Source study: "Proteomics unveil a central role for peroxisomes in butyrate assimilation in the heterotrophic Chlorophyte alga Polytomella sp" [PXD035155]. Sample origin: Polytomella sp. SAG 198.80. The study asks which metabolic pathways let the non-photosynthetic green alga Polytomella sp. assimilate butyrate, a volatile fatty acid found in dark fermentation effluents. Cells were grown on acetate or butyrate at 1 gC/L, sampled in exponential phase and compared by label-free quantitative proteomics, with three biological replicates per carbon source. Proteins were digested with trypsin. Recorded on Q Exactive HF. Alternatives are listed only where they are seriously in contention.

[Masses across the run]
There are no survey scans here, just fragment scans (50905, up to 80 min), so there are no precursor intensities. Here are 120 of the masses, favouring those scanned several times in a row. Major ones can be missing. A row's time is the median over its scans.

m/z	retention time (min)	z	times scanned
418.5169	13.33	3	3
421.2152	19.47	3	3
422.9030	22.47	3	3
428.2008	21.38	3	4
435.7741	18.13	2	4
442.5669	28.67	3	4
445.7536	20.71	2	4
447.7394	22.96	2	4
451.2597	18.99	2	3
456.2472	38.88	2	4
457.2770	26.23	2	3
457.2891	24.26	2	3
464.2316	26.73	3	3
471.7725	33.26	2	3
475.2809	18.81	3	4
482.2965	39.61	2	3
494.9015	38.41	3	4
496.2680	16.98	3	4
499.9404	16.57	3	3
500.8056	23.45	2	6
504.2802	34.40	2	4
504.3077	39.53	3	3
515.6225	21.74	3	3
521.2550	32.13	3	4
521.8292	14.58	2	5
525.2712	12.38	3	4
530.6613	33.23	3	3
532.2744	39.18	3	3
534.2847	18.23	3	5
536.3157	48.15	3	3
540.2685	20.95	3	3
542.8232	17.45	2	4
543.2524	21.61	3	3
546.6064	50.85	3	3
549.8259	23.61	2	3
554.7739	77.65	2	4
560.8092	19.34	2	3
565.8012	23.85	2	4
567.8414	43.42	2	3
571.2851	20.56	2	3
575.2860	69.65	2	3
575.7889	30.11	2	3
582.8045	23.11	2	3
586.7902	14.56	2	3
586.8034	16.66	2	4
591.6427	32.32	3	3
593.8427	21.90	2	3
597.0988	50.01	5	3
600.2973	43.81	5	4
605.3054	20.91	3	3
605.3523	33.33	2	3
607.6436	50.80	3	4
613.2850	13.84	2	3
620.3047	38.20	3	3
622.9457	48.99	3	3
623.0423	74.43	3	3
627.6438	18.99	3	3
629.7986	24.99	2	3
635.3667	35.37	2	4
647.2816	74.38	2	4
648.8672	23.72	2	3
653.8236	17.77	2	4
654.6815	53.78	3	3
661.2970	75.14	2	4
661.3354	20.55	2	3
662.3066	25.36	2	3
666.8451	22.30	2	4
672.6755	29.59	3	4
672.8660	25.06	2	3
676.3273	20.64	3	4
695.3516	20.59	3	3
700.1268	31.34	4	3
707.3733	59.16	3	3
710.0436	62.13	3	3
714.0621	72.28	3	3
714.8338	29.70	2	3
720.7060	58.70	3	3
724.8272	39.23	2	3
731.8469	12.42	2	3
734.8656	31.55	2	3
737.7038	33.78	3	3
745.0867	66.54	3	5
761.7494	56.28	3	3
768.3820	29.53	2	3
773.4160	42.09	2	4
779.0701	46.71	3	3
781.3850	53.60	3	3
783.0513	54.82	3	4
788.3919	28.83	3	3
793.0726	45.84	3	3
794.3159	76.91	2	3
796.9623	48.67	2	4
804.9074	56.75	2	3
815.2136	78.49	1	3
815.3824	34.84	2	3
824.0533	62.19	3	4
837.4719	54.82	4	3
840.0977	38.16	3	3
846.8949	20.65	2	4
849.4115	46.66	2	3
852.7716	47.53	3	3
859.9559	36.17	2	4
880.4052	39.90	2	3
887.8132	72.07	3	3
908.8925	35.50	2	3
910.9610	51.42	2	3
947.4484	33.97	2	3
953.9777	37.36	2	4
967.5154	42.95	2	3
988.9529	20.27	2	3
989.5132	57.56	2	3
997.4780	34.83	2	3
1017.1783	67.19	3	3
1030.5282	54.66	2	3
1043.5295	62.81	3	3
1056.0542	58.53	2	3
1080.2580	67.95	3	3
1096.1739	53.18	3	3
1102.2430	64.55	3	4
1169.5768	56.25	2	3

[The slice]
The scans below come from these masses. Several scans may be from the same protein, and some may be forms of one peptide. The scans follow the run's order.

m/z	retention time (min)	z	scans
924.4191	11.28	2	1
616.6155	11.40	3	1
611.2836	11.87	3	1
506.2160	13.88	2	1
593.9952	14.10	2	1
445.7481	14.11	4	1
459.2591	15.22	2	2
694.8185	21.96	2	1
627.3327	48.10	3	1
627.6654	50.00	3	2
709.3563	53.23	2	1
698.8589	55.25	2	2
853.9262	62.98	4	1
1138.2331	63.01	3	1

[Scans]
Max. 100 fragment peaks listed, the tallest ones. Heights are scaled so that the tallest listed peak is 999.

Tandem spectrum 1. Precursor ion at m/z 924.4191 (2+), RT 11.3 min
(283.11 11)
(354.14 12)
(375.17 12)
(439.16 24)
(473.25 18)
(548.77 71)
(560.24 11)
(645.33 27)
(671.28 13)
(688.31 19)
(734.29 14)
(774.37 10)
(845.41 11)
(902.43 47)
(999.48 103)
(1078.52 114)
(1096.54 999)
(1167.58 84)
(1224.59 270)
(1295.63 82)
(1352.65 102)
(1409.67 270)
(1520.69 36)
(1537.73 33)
Call: M(ox)YQGGAGAPPGAETAGPGSR (confident)
Source protein: Heat shock protein 70 (PPAR00522_LOCUS20718, A0A7S0YS78, Polytomella parva)
Marked peaks: 283.11 -> a2 | 375.17 -> b3-CH4SO | 439.16 -> b3 | 473.25 -> y5 | 548.77 -> y12++ | 560.24 -> b6-CH4SO | 645.33 -> y7 | 688.31 -> b8-CH4SO | 734.29 -> b8-H2O | 774.37 -> y8 | 845.41 -> y9 | 902.43 -> y10 | 999.48 -> y11 | 1078.52 -> y12-H2O | 1096.54 -> y12 | 1167.58 -> y13 | 1224.59 -> y14 | 1295.63 -> y15 | 1352.65 -> y16 | 1409.67 -> y17 | 1537.73 -> y18

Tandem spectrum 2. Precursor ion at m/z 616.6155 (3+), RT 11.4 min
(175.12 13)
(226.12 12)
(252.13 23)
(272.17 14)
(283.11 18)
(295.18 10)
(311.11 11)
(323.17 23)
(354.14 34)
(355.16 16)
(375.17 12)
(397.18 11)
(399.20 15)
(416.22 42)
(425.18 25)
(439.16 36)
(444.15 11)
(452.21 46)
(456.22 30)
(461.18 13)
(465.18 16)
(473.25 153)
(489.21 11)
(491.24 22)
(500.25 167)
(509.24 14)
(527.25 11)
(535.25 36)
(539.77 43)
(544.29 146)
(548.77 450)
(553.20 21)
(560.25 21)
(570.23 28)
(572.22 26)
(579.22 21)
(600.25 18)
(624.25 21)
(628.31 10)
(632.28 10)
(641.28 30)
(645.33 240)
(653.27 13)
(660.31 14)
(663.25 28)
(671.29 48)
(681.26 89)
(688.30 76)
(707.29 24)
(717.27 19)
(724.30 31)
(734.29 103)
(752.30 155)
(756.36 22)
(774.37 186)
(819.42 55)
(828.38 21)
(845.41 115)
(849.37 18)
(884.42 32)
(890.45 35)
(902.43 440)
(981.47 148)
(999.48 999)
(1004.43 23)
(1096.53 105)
Same neutral mass as scan 1, in a different charge state and at about the same time. Shared peaks include that scan's y5, y7, y8, y9, y10, y11, y12 and y12++.
Call: M(ox)YQGGAGAPPGAETAGPGSR (confident)
Source protein: Heat shock protein 70 (PPAR00522_LOCUS20718, A0A7S0YS78, Polytomella parva)
Marked peaks: 175.12 -> y1 | 226.12 -> int GAP | 252.13 -> int PPG | 283.11 -> a2 | 311.11 -> b2 | 323.17 -> y7++ | 375.17 -> b3-CH4SO | 399.20 -> y4-NH3 | 416.22 -> y4 | 439.16 -> b3 | 452.21 -> int PPGAE | 456.22 -> y5-NH3 | 473.25 -> y5 | 489.21 -> b5-CH4SO | 491.24 -> y11-H2O++ | 500.25 -> y11++ | 527.25 -> y6-NH3 | 539.77 -> y12-H2O++ | 544.29 -> y6 | 548.77 -> y12++ | 553.20 -> b5 | 560.25 -> b6-CH4SO | 624.25 -> b6 | 628.31 -> y7-NH3 | 645.33 -> y7 | 653.27 -> a7 | 663.25 -> b7-H2O | 681.26 -> b7 | 688.30 -> b8-CH4SO | 724.30 -> a8 | 734.29 -> b8-H2O | 752.30 -> b8 | 756.36 -> y8-H2O | 774.37 -> y8 | 828.38 -> y9-NH3 | 845.41 -> y9 | 884.42 -> y10-H2O | 902.43 -> y10 | 981.47 -> y11-H2O | 999.48 -> y11 | 1096.53 -> y12

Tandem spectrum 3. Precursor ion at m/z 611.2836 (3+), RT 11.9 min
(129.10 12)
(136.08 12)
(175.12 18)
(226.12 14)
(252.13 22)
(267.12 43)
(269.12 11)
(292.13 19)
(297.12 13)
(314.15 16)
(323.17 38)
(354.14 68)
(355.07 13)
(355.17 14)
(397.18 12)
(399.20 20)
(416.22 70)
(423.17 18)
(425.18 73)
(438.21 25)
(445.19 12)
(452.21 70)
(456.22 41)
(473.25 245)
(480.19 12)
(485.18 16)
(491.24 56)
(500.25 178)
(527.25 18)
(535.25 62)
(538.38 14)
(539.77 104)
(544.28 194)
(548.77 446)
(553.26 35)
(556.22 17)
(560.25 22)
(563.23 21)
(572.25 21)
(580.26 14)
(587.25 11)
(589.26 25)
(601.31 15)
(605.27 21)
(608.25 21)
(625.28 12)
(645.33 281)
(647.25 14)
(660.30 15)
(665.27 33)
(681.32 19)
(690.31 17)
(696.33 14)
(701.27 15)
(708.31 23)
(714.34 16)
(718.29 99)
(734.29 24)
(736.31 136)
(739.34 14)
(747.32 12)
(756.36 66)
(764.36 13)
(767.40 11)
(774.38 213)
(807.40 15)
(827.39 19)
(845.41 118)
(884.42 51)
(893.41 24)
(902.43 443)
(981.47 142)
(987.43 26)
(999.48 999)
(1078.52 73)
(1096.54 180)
Relative to scan 1, the neutral mass is about 15.99 Da lighter. Shared peaks include that scan's y5, y7, y8, y9, y10, y11, y12 and y12++. Moved by the same mass: that scan's b3 to 423.17.
Call: MYQGGAGAPPGAETAGPGSR (confident)
Source protein: Heat shock protein 70 (PPAR00522_LOCUS20718, A0A7S0YS78, Polytomella parva)
Marked peaks: 136.08 -> imm Y | 175.12 -> y1 | 226.12 -> int GAP | 252.13 -> int PPG | 267.12 -> a2 | 292.13 -> int YQ | 314.15 -> int QGGA | 323.17 -> y7++ | 399.20 -> y4-NH3 | 416.22 -> y4 | 423.17 -> b3 | 452.21 -> int PPGAE | 456.22 -> y5-NH3 | 473.25 -> y5 | 480.19 -> b4 | 491.24 -> y11-H2O++ | 500.25 -> y11++ | 539.77 -> y12-H2O++ | 544.28 -> y6 | 548.77 -> y12++ | 553.26 -> int PPGAET | 608.25 -> b6 | 645.33 -> y7 | 665.27 -> b7 | 696.33 -> y17-H2O++ | 708.31 -> a8 | 736.31 -> b8 | 756.36 -> y8-H2O | 774.38 -> y8 | 827.39 -> y9-H2O | 845.41 -> y9 | 884.42 -> y10-H2O | 902.43 -> y10 | 981.47 -> y11-H2O | 987.43 -> b11 | 999.48 -> y11 | 1078.52 -> y12-H2O | 1096.54 -> y12

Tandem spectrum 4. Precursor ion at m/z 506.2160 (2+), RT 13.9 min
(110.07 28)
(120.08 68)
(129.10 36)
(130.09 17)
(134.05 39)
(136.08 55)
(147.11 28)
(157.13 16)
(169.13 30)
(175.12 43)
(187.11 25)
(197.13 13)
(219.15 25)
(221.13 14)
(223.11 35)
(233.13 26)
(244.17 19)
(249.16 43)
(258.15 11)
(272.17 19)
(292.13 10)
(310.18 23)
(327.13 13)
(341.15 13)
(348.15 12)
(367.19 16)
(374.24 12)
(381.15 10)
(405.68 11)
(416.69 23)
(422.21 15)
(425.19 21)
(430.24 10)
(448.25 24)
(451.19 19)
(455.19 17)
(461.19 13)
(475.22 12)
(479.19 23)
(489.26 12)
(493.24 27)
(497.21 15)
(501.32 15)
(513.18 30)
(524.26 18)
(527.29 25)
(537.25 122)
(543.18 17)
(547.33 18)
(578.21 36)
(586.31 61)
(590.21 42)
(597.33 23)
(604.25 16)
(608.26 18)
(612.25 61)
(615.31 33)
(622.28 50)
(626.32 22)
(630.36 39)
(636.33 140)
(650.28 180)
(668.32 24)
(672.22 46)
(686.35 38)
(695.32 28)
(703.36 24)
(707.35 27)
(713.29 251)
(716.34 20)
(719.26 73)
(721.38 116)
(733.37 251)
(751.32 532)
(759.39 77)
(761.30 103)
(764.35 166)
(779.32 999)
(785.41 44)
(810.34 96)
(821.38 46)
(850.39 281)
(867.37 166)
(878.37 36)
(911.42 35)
Call: GSGPTVEEVD, carrying a sodium ion in place of a proton (+21.982 Da) at an undetermined site (probable)
Source protein: Heat shock protein 70 (PPAR00522_LOCUS20718, A0A7S0YS78, Polytomella parva)
Marked peaks: 134.05 -> y1 | 497.21 -> prec-H2O++ | 513.18 -> y4 | 612.25 -> y5 | 622.28 -> a7 | 650.28 -> b7 | 713.29 -> y6 | 751.32 -> a8 | 761.30 -> b8-H2O | 779.32 -> b8 | 810.34 -> y7 | 867.37 -> y8

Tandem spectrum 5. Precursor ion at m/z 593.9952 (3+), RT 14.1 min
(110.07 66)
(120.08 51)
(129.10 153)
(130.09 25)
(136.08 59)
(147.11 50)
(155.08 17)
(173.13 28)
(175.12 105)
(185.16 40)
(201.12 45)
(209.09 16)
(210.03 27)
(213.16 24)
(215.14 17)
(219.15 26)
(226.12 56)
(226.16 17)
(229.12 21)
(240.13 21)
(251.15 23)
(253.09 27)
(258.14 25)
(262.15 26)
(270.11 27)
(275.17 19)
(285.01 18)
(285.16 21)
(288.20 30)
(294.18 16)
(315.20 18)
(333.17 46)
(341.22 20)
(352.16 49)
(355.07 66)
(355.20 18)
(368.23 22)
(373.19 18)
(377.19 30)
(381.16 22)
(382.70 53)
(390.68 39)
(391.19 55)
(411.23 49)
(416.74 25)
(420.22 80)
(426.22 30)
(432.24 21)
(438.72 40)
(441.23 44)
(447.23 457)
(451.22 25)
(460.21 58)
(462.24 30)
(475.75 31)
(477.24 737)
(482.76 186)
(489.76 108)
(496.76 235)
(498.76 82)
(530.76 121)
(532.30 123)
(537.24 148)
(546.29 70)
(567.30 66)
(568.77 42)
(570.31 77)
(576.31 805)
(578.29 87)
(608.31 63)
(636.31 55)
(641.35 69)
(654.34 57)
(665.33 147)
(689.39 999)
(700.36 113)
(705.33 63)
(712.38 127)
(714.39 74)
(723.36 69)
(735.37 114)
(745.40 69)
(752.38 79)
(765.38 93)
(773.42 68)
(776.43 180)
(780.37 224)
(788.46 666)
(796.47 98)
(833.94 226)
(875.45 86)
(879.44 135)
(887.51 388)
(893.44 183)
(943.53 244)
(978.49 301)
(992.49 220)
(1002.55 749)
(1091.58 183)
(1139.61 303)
Call: LDKGQVHDVVLVGGSTR (confident)
Source protein: Heat shock protein 70 (PPAR00522_LOCUS20718, A0A7S0YS78, Polytomella parva)
Marked peaks: 110.07 -> imm H | 175.12 -> y1 | 185.16 -> int VL-CO | 201.12 -> a2 | 213.16 -> int VL | 229.12 -> b2 | 253.09 -> int HD | 285.16 -> int GQV | 352.16 -> int VHD | 420.22 -> y4 | 438.72 -> b8-NH3++ | 447.23 -> b8++ | 460.21 -> y5-NH3 | 477.24 -> y5 | 496.76 -> b9++ | 546.29 -> b10++ | 570.31 -> y11++ | 576.31 -> y6 | 641.35 -> b6 | 689.39 -> y7 | 712.38 -> y14++ | 776.43 -> y15++ | 788.46 -> y8 | 833.94 -> y16++ | 887.51 -> y9 | 893.44 -> b8 | 1002.55 -> y10 | 1091.58 -> b10 | 1139.61 -> y11

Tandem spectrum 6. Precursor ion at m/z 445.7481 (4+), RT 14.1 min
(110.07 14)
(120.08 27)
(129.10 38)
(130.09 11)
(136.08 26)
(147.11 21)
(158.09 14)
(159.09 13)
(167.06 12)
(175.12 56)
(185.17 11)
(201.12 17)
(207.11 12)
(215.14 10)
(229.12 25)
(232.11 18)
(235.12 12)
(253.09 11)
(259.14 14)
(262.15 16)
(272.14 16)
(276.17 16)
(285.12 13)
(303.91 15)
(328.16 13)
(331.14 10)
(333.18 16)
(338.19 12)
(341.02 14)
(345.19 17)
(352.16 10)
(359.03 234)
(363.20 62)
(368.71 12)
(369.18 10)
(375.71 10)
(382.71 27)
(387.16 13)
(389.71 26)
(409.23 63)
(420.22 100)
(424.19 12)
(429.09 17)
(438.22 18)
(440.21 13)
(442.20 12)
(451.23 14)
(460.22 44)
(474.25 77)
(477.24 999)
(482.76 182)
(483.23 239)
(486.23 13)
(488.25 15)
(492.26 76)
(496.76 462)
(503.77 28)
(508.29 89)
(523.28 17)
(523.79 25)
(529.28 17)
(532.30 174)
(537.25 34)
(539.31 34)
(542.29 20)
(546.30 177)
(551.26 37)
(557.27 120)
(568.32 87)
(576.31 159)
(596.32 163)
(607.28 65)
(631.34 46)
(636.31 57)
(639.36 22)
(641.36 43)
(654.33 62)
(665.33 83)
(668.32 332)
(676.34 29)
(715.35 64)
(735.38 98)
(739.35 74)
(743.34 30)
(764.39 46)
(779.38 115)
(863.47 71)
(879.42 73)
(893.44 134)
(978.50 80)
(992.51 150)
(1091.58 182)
Same neutral mass as scan 5, at another charge and at about the same time. Shared peaks include scan 5's b8, b9++, b10, b10++, y1, y4, y5 and y6.
Call: LDKGQVHDVVLVGGSTR (confident)
Source protein: Heat shock protein 70 (PPAR00522_LOCUS20718, A0A7S0YS78, Polytomella parva)
Marked peaks: 110.07 -> imm H | 158.09 -> y1-NH3 | 175.12 -> y1 | 201.12 -> a2 | 229.12 -> b2 | 253.09 -> int HD | 259.14 -> y2-NH3 | 276.17 -> y2 | 345.19 -> y3-H2O | 352.16 -> int VHD | 363.20 -> y3 | 389.71 -> b7++ | 420.22 -> y4 | 438.22 -> b8-H2O++ | 460.22 -> y5-NH3 | 477.24 -> y5 | 488.25 -> b9-NH3++ | 496.76 -> b9++ | 542.29 -> b5 | 546.30 -> b10++ | 576.31 -> y6 | 641.36 -> b6 | 893.44 -> b8 | 992.51 -> b9 | 1091.58 -> b10

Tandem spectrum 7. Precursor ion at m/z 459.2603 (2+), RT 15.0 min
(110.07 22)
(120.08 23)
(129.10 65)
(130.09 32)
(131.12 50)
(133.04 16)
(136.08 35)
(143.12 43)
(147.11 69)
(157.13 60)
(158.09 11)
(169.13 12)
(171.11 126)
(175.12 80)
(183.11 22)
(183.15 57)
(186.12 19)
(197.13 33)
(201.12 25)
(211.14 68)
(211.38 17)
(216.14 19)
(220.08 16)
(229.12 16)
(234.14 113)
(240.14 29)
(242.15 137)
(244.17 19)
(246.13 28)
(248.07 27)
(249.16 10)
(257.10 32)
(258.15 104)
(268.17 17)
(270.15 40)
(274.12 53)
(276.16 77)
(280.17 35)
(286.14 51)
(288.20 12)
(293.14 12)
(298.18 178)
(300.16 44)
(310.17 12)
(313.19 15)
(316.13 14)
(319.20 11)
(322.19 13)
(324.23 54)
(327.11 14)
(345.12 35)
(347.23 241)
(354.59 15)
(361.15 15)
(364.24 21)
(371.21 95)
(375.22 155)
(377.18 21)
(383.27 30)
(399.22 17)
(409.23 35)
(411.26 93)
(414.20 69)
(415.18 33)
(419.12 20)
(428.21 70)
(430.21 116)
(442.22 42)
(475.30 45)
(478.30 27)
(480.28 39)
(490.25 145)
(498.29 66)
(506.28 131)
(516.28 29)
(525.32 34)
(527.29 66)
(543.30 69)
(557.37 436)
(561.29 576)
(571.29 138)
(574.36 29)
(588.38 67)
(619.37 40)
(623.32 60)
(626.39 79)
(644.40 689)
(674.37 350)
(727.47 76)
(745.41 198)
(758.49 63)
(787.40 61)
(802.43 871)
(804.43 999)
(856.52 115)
Call: IC(cam)SPIISK (confident)
Source protein: Heat shock protein 70 (PPAR00522_LOCUS20718, A0A7S0YS78, Polytomella parva)
Marked peaks: 129.10 -> y1-H2O | 130.09 -> y1-NH3 | 133.04 -> imm C(cam) | 147.11 -> y1 | 216.14 -> y2-H2O | 234.14 -> y2 | 246.13 -> a2 | 274.12 -> b2 | 280.17 -> int SPI-H2O | 298.18 -> int SPI | 324.23 -> int PII | 327.11 -> int C(cam)SP-H2O | 345.12 -> int C(cam)SP | 347.23 -> y3 | 361.15 -> b3 | 411.26 -> int SPII | 543.30 -> a5 | 557.37 -> y5 | 571.29 -> b5 | 626.39 -> y6-H2O | 644.40 -> y6 | 787.40 -> y7-NH3 | 804.43 -> y7

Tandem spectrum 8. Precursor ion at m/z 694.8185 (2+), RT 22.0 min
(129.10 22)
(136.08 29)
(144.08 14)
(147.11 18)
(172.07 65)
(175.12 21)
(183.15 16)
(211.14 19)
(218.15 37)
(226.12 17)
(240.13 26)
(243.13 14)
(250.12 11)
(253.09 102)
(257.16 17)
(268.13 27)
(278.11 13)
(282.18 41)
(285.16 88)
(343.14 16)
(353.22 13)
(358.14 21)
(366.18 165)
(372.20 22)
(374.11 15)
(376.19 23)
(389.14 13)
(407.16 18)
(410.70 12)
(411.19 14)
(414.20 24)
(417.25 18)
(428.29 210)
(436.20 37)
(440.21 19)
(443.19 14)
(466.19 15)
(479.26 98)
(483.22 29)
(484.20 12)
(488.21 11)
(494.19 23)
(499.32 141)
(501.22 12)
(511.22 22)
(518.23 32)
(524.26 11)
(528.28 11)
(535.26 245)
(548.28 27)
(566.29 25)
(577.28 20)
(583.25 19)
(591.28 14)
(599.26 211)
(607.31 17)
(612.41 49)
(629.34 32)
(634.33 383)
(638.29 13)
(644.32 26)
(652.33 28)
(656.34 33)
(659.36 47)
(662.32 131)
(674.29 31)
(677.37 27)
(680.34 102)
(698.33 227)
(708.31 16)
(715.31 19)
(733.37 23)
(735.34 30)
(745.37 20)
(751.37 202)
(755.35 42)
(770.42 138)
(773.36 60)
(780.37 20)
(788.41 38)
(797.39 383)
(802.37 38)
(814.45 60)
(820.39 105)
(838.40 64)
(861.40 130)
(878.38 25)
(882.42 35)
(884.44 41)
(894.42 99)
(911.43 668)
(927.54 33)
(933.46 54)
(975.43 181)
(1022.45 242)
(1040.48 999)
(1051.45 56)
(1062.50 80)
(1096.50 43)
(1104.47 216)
Call: NGLENYVYNM(ox)R (confident)
Source protein: Heat shock protein 70 (PPAR00522_LOCUS20718, A0A7S0YS78, Polytomella parva)
Marked peaks: 136.08 -> imm Y | 144.08 -> a2 | 172.07 -> b2 | 175.12 -> y1 | 257.16 -> a3 | 268.13 -> b3-NH3 | 285.16 -> b3 | 372.20 -> y3-CH4SO | 414.20 -> b4 | 436.20 -> y3 | 511.22 -> b5-NH3 | 535.26 -> y4-CH4SO | 599.26 -> y4 | 634.33 -> y5-CH4SO | 698.33 -> y5 | 797.39 -> y6-CH4SO | 861.40 -> y6 | 911.43 -> y7-CH4SO | 975.43 -> y7 | 1040.48 -> y8-CH4SO | 1104.47 -> y8

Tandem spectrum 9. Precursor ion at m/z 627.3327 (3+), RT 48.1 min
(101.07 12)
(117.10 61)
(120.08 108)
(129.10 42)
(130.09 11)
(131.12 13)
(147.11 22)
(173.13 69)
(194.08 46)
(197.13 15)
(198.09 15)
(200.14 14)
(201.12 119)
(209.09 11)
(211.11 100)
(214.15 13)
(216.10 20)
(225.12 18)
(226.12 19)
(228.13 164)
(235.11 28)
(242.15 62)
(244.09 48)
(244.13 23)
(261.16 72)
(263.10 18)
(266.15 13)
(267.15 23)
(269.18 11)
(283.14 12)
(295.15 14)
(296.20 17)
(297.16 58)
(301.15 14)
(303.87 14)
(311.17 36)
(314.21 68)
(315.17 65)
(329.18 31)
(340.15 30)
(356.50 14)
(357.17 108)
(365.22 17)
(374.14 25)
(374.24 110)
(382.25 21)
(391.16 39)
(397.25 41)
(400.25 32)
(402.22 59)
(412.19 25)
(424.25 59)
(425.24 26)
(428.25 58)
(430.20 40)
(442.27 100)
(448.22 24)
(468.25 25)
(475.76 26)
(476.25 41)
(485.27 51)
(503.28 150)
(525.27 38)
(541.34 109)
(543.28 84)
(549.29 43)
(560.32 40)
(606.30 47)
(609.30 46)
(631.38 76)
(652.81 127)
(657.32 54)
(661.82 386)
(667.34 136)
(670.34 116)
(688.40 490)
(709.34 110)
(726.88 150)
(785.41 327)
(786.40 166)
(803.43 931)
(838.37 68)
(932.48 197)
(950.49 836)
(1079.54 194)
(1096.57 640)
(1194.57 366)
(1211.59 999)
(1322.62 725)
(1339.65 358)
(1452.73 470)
Call: VQSLLQDFFNGKELNK (confident)
Source protein: Heat shock protein 70 (PPAR00522_LOCUS20718, A0A7S0YS78, Polytomella parva)
Marked peaks: 101.07 -> imm Q | 120.08 -> imm F | 129.10 -> y1-H2O | 130.09 -> y1-NH3 | 147.11 -> y1 | 173.13 -> int SL-CO | 198.09 -> int QS-H2O | 200.14 -> a2 | 201.12 -> int SL | 211.11 -> b2-NH3 | 214.15 -> int LQ-CO | 216.10 -> int QS | 228.13 -> b2 | 235.11 -> int DF-CO | 242.15 -> int LQ | 244.09 -> int QD | 244.13 -> y2-NH3 | 261.16 -> y2 | 263.10 -> int DF | 267.15 -> int FF-CO | 295.15 -> int FF | 296.20 -> int SLL-H2O | 297.16 -> b3-H2O | 311.17 -> int QSL-H2O | 314.21 -> int SLL | 315.17 -> b3 | 329.18 -> int QSL | 357.17 -> int LQD | 374.24 -> y3 | 391.16 -> int QDF | 400.25 -> a4 | 428.25 -> b4 | 485.27 -> y4-H2O | 503.28 -> y4 | 541.34 -> b5 | 606.30 -> y10++ | 631.38 -> y5 | 661.82 -> y11-NH3++ | 670.34 -> y11++ | 688.40 -> y6 | 726.88 -> y12++ | 785.41 -> y7-NH3 | 932.48 -> y8-NH3 | 1079.54 -> y9-NH3 | 1096.57 -> y9 | 1194.57 -> y10-NH3 | 1211.59 -> y10 | 1322.62 -> y11-NH3 | 1339.65 -> y11 | 1452.73 -> y12

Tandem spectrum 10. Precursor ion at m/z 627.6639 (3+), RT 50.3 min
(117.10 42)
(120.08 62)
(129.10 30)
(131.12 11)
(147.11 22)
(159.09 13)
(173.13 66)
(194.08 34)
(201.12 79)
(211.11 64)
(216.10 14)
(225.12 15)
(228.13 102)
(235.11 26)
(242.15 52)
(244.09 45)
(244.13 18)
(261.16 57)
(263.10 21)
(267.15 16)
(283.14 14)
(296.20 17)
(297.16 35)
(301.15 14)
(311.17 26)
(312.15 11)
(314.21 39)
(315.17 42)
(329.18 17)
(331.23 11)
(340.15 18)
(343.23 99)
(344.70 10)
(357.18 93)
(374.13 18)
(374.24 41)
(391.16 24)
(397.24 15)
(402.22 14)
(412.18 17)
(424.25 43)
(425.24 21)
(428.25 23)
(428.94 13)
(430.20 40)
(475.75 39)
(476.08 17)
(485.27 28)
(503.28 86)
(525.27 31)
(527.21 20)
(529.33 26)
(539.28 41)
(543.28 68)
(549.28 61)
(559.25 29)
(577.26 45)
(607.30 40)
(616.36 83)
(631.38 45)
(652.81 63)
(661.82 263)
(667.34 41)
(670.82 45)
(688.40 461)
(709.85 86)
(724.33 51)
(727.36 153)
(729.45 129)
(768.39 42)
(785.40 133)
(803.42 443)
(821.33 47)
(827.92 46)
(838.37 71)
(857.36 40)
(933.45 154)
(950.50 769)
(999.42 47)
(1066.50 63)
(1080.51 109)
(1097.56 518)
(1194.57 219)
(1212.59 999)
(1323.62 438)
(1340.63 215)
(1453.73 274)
Relative to scan 9, this peptide measures about 0.99 Da heavier. Recurring here: scan 9's b3, b4, y1, y2, y3, y4, y5 and y6. Moved by the same mass, divided by the ion's charge: scan 9's y9 to 1097.56, y10 to 1212.59, y11 to 1340.63, y12 to 1453.73, y12++ to 727.36.
Call: VQSLLQDFFN(deam)GKELNK (confident)
Source protein: Heat shock protein 70 (PPAR00522_LOCUS20718, A0A7S0YS78, Polytomella parva)
Marked peaks: 120.08 -> imm F | 129.10 -> y1-H2O | 147.11 -> y1 | 173.13 -> int SL-CO | 201.12 -> int SL | 211.11 -> b2-NH3 | 216.10 -> int QS | 228.13 -> b2 | 235.11 -> int DF-CO | 242.15 -> int LQ | 244.09 -> int QD | 244.13 -> y2-NH3 | 261.16 -> y2 | 263.10 -> int DF | 296.20 -> int SLL-H2O | 297.16 -> b3-H2O | 301.15 -> int N(deam)GK | 311.17 -> int QSL-H2O | 314.21 -> int SLL | 315.17 -> b3 | 329.18 -> int QSL | 344.70 -> y6++ | 357.18 -> int LQD | 374.24 -> y3 | 391.16 -> int QDF | 402.22 -> y7++ | 428.25 -> b4 | 475.75 -> y8++ | 485.27 -> y4-H2O | 503.28 -> y4 | 549.28 -> y9++ | 631.38 -> y5 | 661.82 -> y11-H2O++ | 670.82 -> y11++ | 688.40 -> y6 | 727.36 -> y12++ | 803.42 -> y7 | 950.50 -> y8 | 1097.56 -> y9 | 1194.57 -> y10-H2O | 1212.59 -> y10 | 1323.62 -> y11-NH3 | 1340.63 -> y11 | 1453.73 -> y12

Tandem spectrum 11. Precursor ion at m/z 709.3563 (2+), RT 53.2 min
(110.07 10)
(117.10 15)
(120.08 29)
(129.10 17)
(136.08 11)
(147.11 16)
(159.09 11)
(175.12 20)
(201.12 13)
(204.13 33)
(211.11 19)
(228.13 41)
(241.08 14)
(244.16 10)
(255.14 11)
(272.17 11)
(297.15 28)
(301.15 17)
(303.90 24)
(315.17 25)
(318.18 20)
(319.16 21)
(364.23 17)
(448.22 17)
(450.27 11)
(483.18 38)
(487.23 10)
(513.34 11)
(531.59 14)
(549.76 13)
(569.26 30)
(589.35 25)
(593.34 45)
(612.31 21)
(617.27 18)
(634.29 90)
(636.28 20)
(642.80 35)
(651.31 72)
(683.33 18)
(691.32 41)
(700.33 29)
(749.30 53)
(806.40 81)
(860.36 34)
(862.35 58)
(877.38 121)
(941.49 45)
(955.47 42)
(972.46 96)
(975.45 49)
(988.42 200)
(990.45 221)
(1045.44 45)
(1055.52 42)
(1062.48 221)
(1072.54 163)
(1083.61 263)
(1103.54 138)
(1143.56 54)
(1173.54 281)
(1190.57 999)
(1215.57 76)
Against scan 9, the neutral mass is about 462.28 Da lighter. Recurring here: scan 9's b2, b3 and y1. Moved by the same mass: that scan's y11 to 877.38 (y7 here), y12 to 990.45 (y8 here).
Call: VQSLLQDFFNGK with a sodium ion in place of a proton (+21.982 Da); the site is not settled (probable)
Source protein: Heat shock protein 70 (PPAR00522_LOCUS20718, A0A7S0YS78, Polytomella parva)
Marked peaks: 120.08 -> imm F | 129.10 -> y1-H2O | 147.11 -> y1 | 201.12 -> int SL | 204.13 -> y2 | 211.11 -> b2-NH3 | 228.13 -> b2 | 297.15 -> b3-H2O | 301.15 -> y3-NH3 | 315.17 -> b3 | 318.18 -> y3 | 448.22 -> y4-NH3 | 612.31 -> y5 | 651.31 -> y11-NH3++ | 806.40 -> b7 | 860.36 -> y7-NH3 | 877.38 -> y7 | 972.46 -> y8-H2O | 990.45 -> y8 | 1103.54 -> y9 | 1173.54 -> y10-NH3 | 1190.57 -> y10

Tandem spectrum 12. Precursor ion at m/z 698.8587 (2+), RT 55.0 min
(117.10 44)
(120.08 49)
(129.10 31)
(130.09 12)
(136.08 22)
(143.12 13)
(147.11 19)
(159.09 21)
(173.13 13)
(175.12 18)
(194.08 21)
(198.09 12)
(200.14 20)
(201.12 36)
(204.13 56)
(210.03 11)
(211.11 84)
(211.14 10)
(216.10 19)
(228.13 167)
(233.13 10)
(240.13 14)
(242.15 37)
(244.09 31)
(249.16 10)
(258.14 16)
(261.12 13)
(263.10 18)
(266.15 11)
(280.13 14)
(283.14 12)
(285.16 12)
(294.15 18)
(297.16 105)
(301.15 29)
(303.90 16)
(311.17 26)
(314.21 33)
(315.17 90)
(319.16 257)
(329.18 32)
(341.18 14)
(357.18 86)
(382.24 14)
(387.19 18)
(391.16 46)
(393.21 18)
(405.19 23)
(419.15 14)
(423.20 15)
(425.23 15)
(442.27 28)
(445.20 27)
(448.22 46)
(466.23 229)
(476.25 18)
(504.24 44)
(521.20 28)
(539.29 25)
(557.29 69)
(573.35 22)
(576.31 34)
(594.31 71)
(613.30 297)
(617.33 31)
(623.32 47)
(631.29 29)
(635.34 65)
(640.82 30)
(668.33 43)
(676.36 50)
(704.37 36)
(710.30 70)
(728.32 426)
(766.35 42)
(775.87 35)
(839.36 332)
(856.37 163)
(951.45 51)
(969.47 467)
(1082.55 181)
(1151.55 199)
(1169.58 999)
Against scan 10, the neutral mass is about 484.27 Da lighter. Recurring here: that scan's b2, b3 and y1. Shifted by that mass: scan 10's y6 to 204.13 (y2 here), y7 to 319.16 (y3 here), y8 to 466.23 (y4 here), y9 to 613.30 (y5 here), y10 to 728.32 (y6 here).
Call: VQSLLQDFFN(deam)GK (confident)
Source protein: Heat shock protein 70 (PPAR00522_LOCUS20718, A0A7S0YS78, Polytomella parva)
Marked peaks: 120.08 -> imm F | 129.10 -> y1-H2O | 130.09 -> y1-NH3 | 147.11 -> y1 | 173.13 -> int SL-CO | 198.09 -> int QS-H2O | 200.14 -> a2 | 201.12 -> int SL | 204.13 -> y2 | 211.11 -> b2-NH3 | 216.10 -> int QS | 228.13 -> b2 | 242.15 -> int LQ | 244.09 -> int QD | 263.10 -> int DF | 297.16 -> b3-H2O | 301.15 -> y3-H2O | 311.17 -> int QSL-H2O | 314.21 -> int SLL | 315.17 -> b3 | 319.16 -> y3 | 329.18 -> int QSL | 357.18 -> int LQD | 391.16 -> int QDF | 448.22 -> y4-H2O | 466.23 -> y4 | 504.24 -> int LQDF | 613.30 -> y5 | 640.82 -> y11-NH3++ | 728.32 -> y6 | 839.36 -> y7-NH3 | 951.45 -> y8-H2O | 969.47 -> y8 | 1082.55 -> y9 | 1169.58 -> y10

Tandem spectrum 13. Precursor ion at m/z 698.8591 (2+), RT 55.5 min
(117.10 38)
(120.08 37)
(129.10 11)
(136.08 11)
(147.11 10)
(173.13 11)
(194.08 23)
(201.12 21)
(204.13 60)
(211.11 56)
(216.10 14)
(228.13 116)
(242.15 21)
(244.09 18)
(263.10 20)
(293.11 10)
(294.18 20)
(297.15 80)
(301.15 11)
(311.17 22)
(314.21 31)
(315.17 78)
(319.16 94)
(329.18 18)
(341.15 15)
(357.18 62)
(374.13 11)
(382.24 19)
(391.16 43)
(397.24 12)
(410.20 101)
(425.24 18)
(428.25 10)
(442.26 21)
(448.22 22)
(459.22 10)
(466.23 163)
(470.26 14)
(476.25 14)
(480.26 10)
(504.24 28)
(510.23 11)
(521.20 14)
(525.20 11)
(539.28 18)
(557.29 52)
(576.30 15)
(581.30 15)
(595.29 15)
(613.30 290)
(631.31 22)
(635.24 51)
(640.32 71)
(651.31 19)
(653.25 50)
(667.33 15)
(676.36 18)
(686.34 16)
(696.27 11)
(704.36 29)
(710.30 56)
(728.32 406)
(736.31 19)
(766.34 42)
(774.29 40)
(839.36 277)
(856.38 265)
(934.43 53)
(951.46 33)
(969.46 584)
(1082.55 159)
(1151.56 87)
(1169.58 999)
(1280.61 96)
The same precursor as scan 12. Shared peaks include that scan's y2, y3, y4, y5, y6, y8, y9 and y10.
Call: VQSLLQDFFN(deam)GK (confident)
Source protein: Heat shock protein 70 (PPAR00522_LOCUS20718, A0A7S0YS78, Polytomella parva)
Marked peaks: 120.08 -> imm F | 129.10 -> y1-H2O | 147.11 -> y1 | 173.13 -> int SL-CO | 201.12 -> int SL | 204.13 -> y2 | 211.11 -> b2-NH3 | 216.10 -> int QS | 228.13 -> b2 | 242.15 -> int LQ | 244.09 -> int QD | 263.10 -> int DF | 297.15 -> b3-H2O | 301.15 -> y3-H2O | 311.17 -> int QSL-H2O | 314.21 -> int SLL | 315.17 -> b3 | 319.16 -> y3 | 329.18 -> int QSL | 357.18 -> int LQD | 391.16 -> int QDF | 428.25 -> b4 | 442.26 -> int QSLL | 448.22 -> y4-H2O | 466.23 -> y4 | 470.26 -> int LLQD | 504.24 -> int LQDF | 525.20 -> int DFFN(deam) | 613.30 -> y5 | 640.32 -> y11-H2O++ | 728.32 -> y6 | 839.36 -> y7-NH3 | 856.38 -> y7 | 951.46 -> y8-H2O | 969.46 -> y8 | 1082.55 -> y9 | 1169.58 -> y10 | 1280.61 -> y11-NH3

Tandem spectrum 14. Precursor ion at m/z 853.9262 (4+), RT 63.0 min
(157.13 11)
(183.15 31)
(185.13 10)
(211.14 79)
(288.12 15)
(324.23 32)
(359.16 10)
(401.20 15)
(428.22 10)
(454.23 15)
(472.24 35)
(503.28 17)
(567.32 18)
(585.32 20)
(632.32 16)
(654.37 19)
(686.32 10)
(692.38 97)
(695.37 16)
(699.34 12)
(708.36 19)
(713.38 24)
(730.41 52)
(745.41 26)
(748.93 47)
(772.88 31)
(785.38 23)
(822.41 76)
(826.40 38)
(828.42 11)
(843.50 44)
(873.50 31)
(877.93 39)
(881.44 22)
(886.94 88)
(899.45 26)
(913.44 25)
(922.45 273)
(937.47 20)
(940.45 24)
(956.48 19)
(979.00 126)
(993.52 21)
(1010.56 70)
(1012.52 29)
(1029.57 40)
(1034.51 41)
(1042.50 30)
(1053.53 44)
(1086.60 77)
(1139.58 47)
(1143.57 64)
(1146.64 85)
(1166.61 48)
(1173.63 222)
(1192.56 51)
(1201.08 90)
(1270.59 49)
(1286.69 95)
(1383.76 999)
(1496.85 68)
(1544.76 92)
Call: ALTDAIQWLDSNQLAEVEEFEHKLEEVQK (confident)
Source protein: Heat shock protein 70 (PPAR00522_LOCUS20718, A0A7S0YS78, Polytomella parva)
Marked peaks: 157.13 -> a2 | 185.13 -> b2 | 288.12 -> int TDA | 401.20 -> b4 | 454.23 -> b5-H2O | 472.24 -> b5 | 503.28 -> y4 | 567.32 -> b6-H2O | 585.32 -> b6 | 632.32 -> y5 | 695.37 -> b7-H2O | 708.36 -> y11++ | 713.38 -> b7 | 745.41 -> y6 | 772.88 -> y12++ | 822.41 -> y13++ | 873.50 -> y7 | 877.93 -> y14-H2O++ | 886.94 -> y14++ | 899.45 -> b8 | 913.44 -> y15-H2O++ | 922.45 -> y15++ | 979.00 -> y16++ | 1010.56 -> y8 | 1034.51 -> y17-NH3++ | 1143.57 -> y19++ | 1192.56 -> y20-NH3++ | 1201.08 -> y20++ | 1270.59 -> b22++ | 1544.76 -> y12

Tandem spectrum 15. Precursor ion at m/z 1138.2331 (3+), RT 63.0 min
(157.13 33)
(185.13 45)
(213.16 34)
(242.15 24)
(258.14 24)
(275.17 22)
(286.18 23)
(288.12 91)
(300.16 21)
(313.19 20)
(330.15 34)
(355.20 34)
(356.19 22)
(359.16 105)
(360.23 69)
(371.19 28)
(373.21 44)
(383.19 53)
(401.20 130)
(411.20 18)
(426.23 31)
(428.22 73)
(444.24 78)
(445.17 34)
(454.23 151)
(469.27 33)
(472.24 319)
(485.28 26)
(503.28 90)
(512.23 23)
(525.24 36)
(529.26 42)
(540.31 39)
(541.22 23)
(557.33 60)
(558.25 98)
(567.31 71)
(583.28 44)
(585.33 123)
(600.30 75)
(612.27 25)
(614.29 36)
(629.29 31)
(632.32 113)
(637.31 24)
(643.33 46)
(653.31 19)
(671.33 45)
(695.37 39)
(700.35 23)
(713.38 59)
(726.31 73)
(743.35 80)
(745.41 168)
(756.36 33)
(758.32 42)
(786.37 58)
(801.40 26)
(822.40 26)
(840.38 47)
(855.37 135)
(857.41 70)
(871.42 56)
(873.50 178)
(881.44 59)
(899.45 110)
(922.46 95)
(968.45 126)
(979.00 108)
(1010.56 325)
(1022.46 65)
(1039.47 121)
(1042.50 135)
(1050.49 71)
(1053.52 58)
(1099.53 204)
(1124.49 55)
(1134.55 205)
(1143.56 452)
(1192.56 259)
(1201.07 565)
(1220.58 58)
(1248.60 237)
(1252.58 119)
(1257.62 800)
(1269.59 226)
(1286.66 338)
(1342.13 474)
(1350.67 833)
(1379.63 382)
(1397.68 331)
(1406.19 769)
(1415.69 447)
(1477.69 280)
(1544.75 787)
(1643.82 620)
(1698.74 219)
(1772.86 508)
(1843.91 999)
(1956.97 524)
The same neutral mass as scan 14, at another charge and at about the same time. The peaks in common include scan 14's y6, y7, y8, y12, y15++, y16++, y19++ and y20++.
Call: ALTDAIQWLDSNQLAEVEEFEHKLEEVQK (confident)
Source protein: Heat shock protein 70 (PPAR00522_LOCUS20718, A0A7S0YS78, Polytomella parva)
Marked peaks: 157.13 -> a2 | 185.13 -> b2 | 242.15 -> int IQ | 258.14 -> y2-NH3 | 275.17 -> y2 | 286.18 -> b3 | 288.12 -> int TDA | 300.16 -> int DAI | 313.19 -> int AIQ | 373.21 -> y6++ | 383.19 -> b4-H2O | 401.20 -> b4 | 444.24 -> a5 | 445.17 -> int DSNQ | 454.23 -> b5-H2O | 472.24 -> b5 | 485.28 -> y4-H2O | 503.28 -> y4 | 557.33 -> a6 | 567.31 -> b6-H2O | 585.33 -> b6 | 632.32 -> y5 | 695.37 -> b7-H2O | 713.38 -> b7 | 745.41 -> y6 | 873.50 -> y7 | 881.44 -> b8-H2O | 899.45 -> b8 | 922.46 -> y15++ | 979.00 -> y16++ | 1010.56 -> y8 | 1134.55 -> y19-H2O++ | 1143.56 -> y19++ | 1192.56 -> y20-NH3++ | 1201.07 -> y20++ | 1248.60 -> y21-H2O++ | 1257.62 -> y21++ | 1286.66 -> y10 | 1342.13 -> y22-NH3++ | 1350.67 -> y22++ | 1406.19 -> y23-NH3++ | 1544.75 -> y12 | 1643.82 -> y13 | 1772.86 -> y14 | 1843.91 -> y15 | 1956.97 -> y16

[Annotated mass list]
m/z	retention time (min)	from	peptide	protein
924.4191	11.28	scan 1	M(ox)YQGGAGAPPGAETAGPGSR	Heat shock protein 70 (A0A7S0YS78)
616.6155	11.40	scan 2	M(ox)YQGGAGAPPGAETAGPGSR	Heat shock protein 70 (A0A7S0YS78)
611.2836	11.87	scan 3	MYQGGAGAPPGAETAGPGSR	Heat shock protein 70 (A0A7S0YS78)
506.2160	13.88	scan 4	GSGPTVEEVD with a sodium ion in place of a proton (+21.982 Da); the site is not settled	Heat shock protein 70 (A0A7S0YS78)
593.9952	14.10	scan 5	LDKGQVHDVVLVGGSTR	Heat shock protein 70 (A0A7S0YS78)
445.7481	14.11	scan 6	LDKGQVHDVVLVGGSTR	Heat shock protein 70 (A0A7S0YS78)
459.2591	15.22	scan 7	IC(cam)SPIISK	Heat shock protein 70 (A0A7S0YS78)
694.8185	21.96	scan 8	NGLENYVYNM(ox)R	Heat shock protein 70 (A0A7S0YS78)
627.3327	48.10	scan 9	VQSLLQDFFNGKELNK	Heat shock protein 70 (A0A7S0YS78)
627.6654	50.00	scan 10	VQSLLQDFFN(deam)GKELNK	Heat shock protein 70 (A0A7S0YS78)
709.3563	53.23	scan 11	VQSLLQDFFNGK plus a sodium ion in place of a proton (+21.982 Da), site not determined	Heat shock protein 70 (A0A7S0YS78)
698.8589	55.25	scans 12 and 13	VQSLLQDFFN(deam)GK	Heat shock protein 70 (A0A7S0YS78)
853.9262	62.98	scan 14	ALTDAIQWLDSNQLAEVEEFEHKLEEVQK	Heat shock protein 70 (A0A7S0YS78)
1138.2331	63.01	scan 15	ALTDAIQWLDSNQLAEVEEFEHKLEEVQK	Heat shock protein 70 (A0A7S0YS78)

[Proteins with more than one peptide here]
- Scans 1, 2, 3, 4, 5, 6, 7, 8, 9, 10, 11, 12, 13, 14 and 15: 8 peptides of Heat shock protein 70 (PPAR00522_LOCUS20718, A0A7S0YS78, Polytomella parva). These scans cover residues 332-348, 352-367, 546-556 and 579-645 of its 645 residues.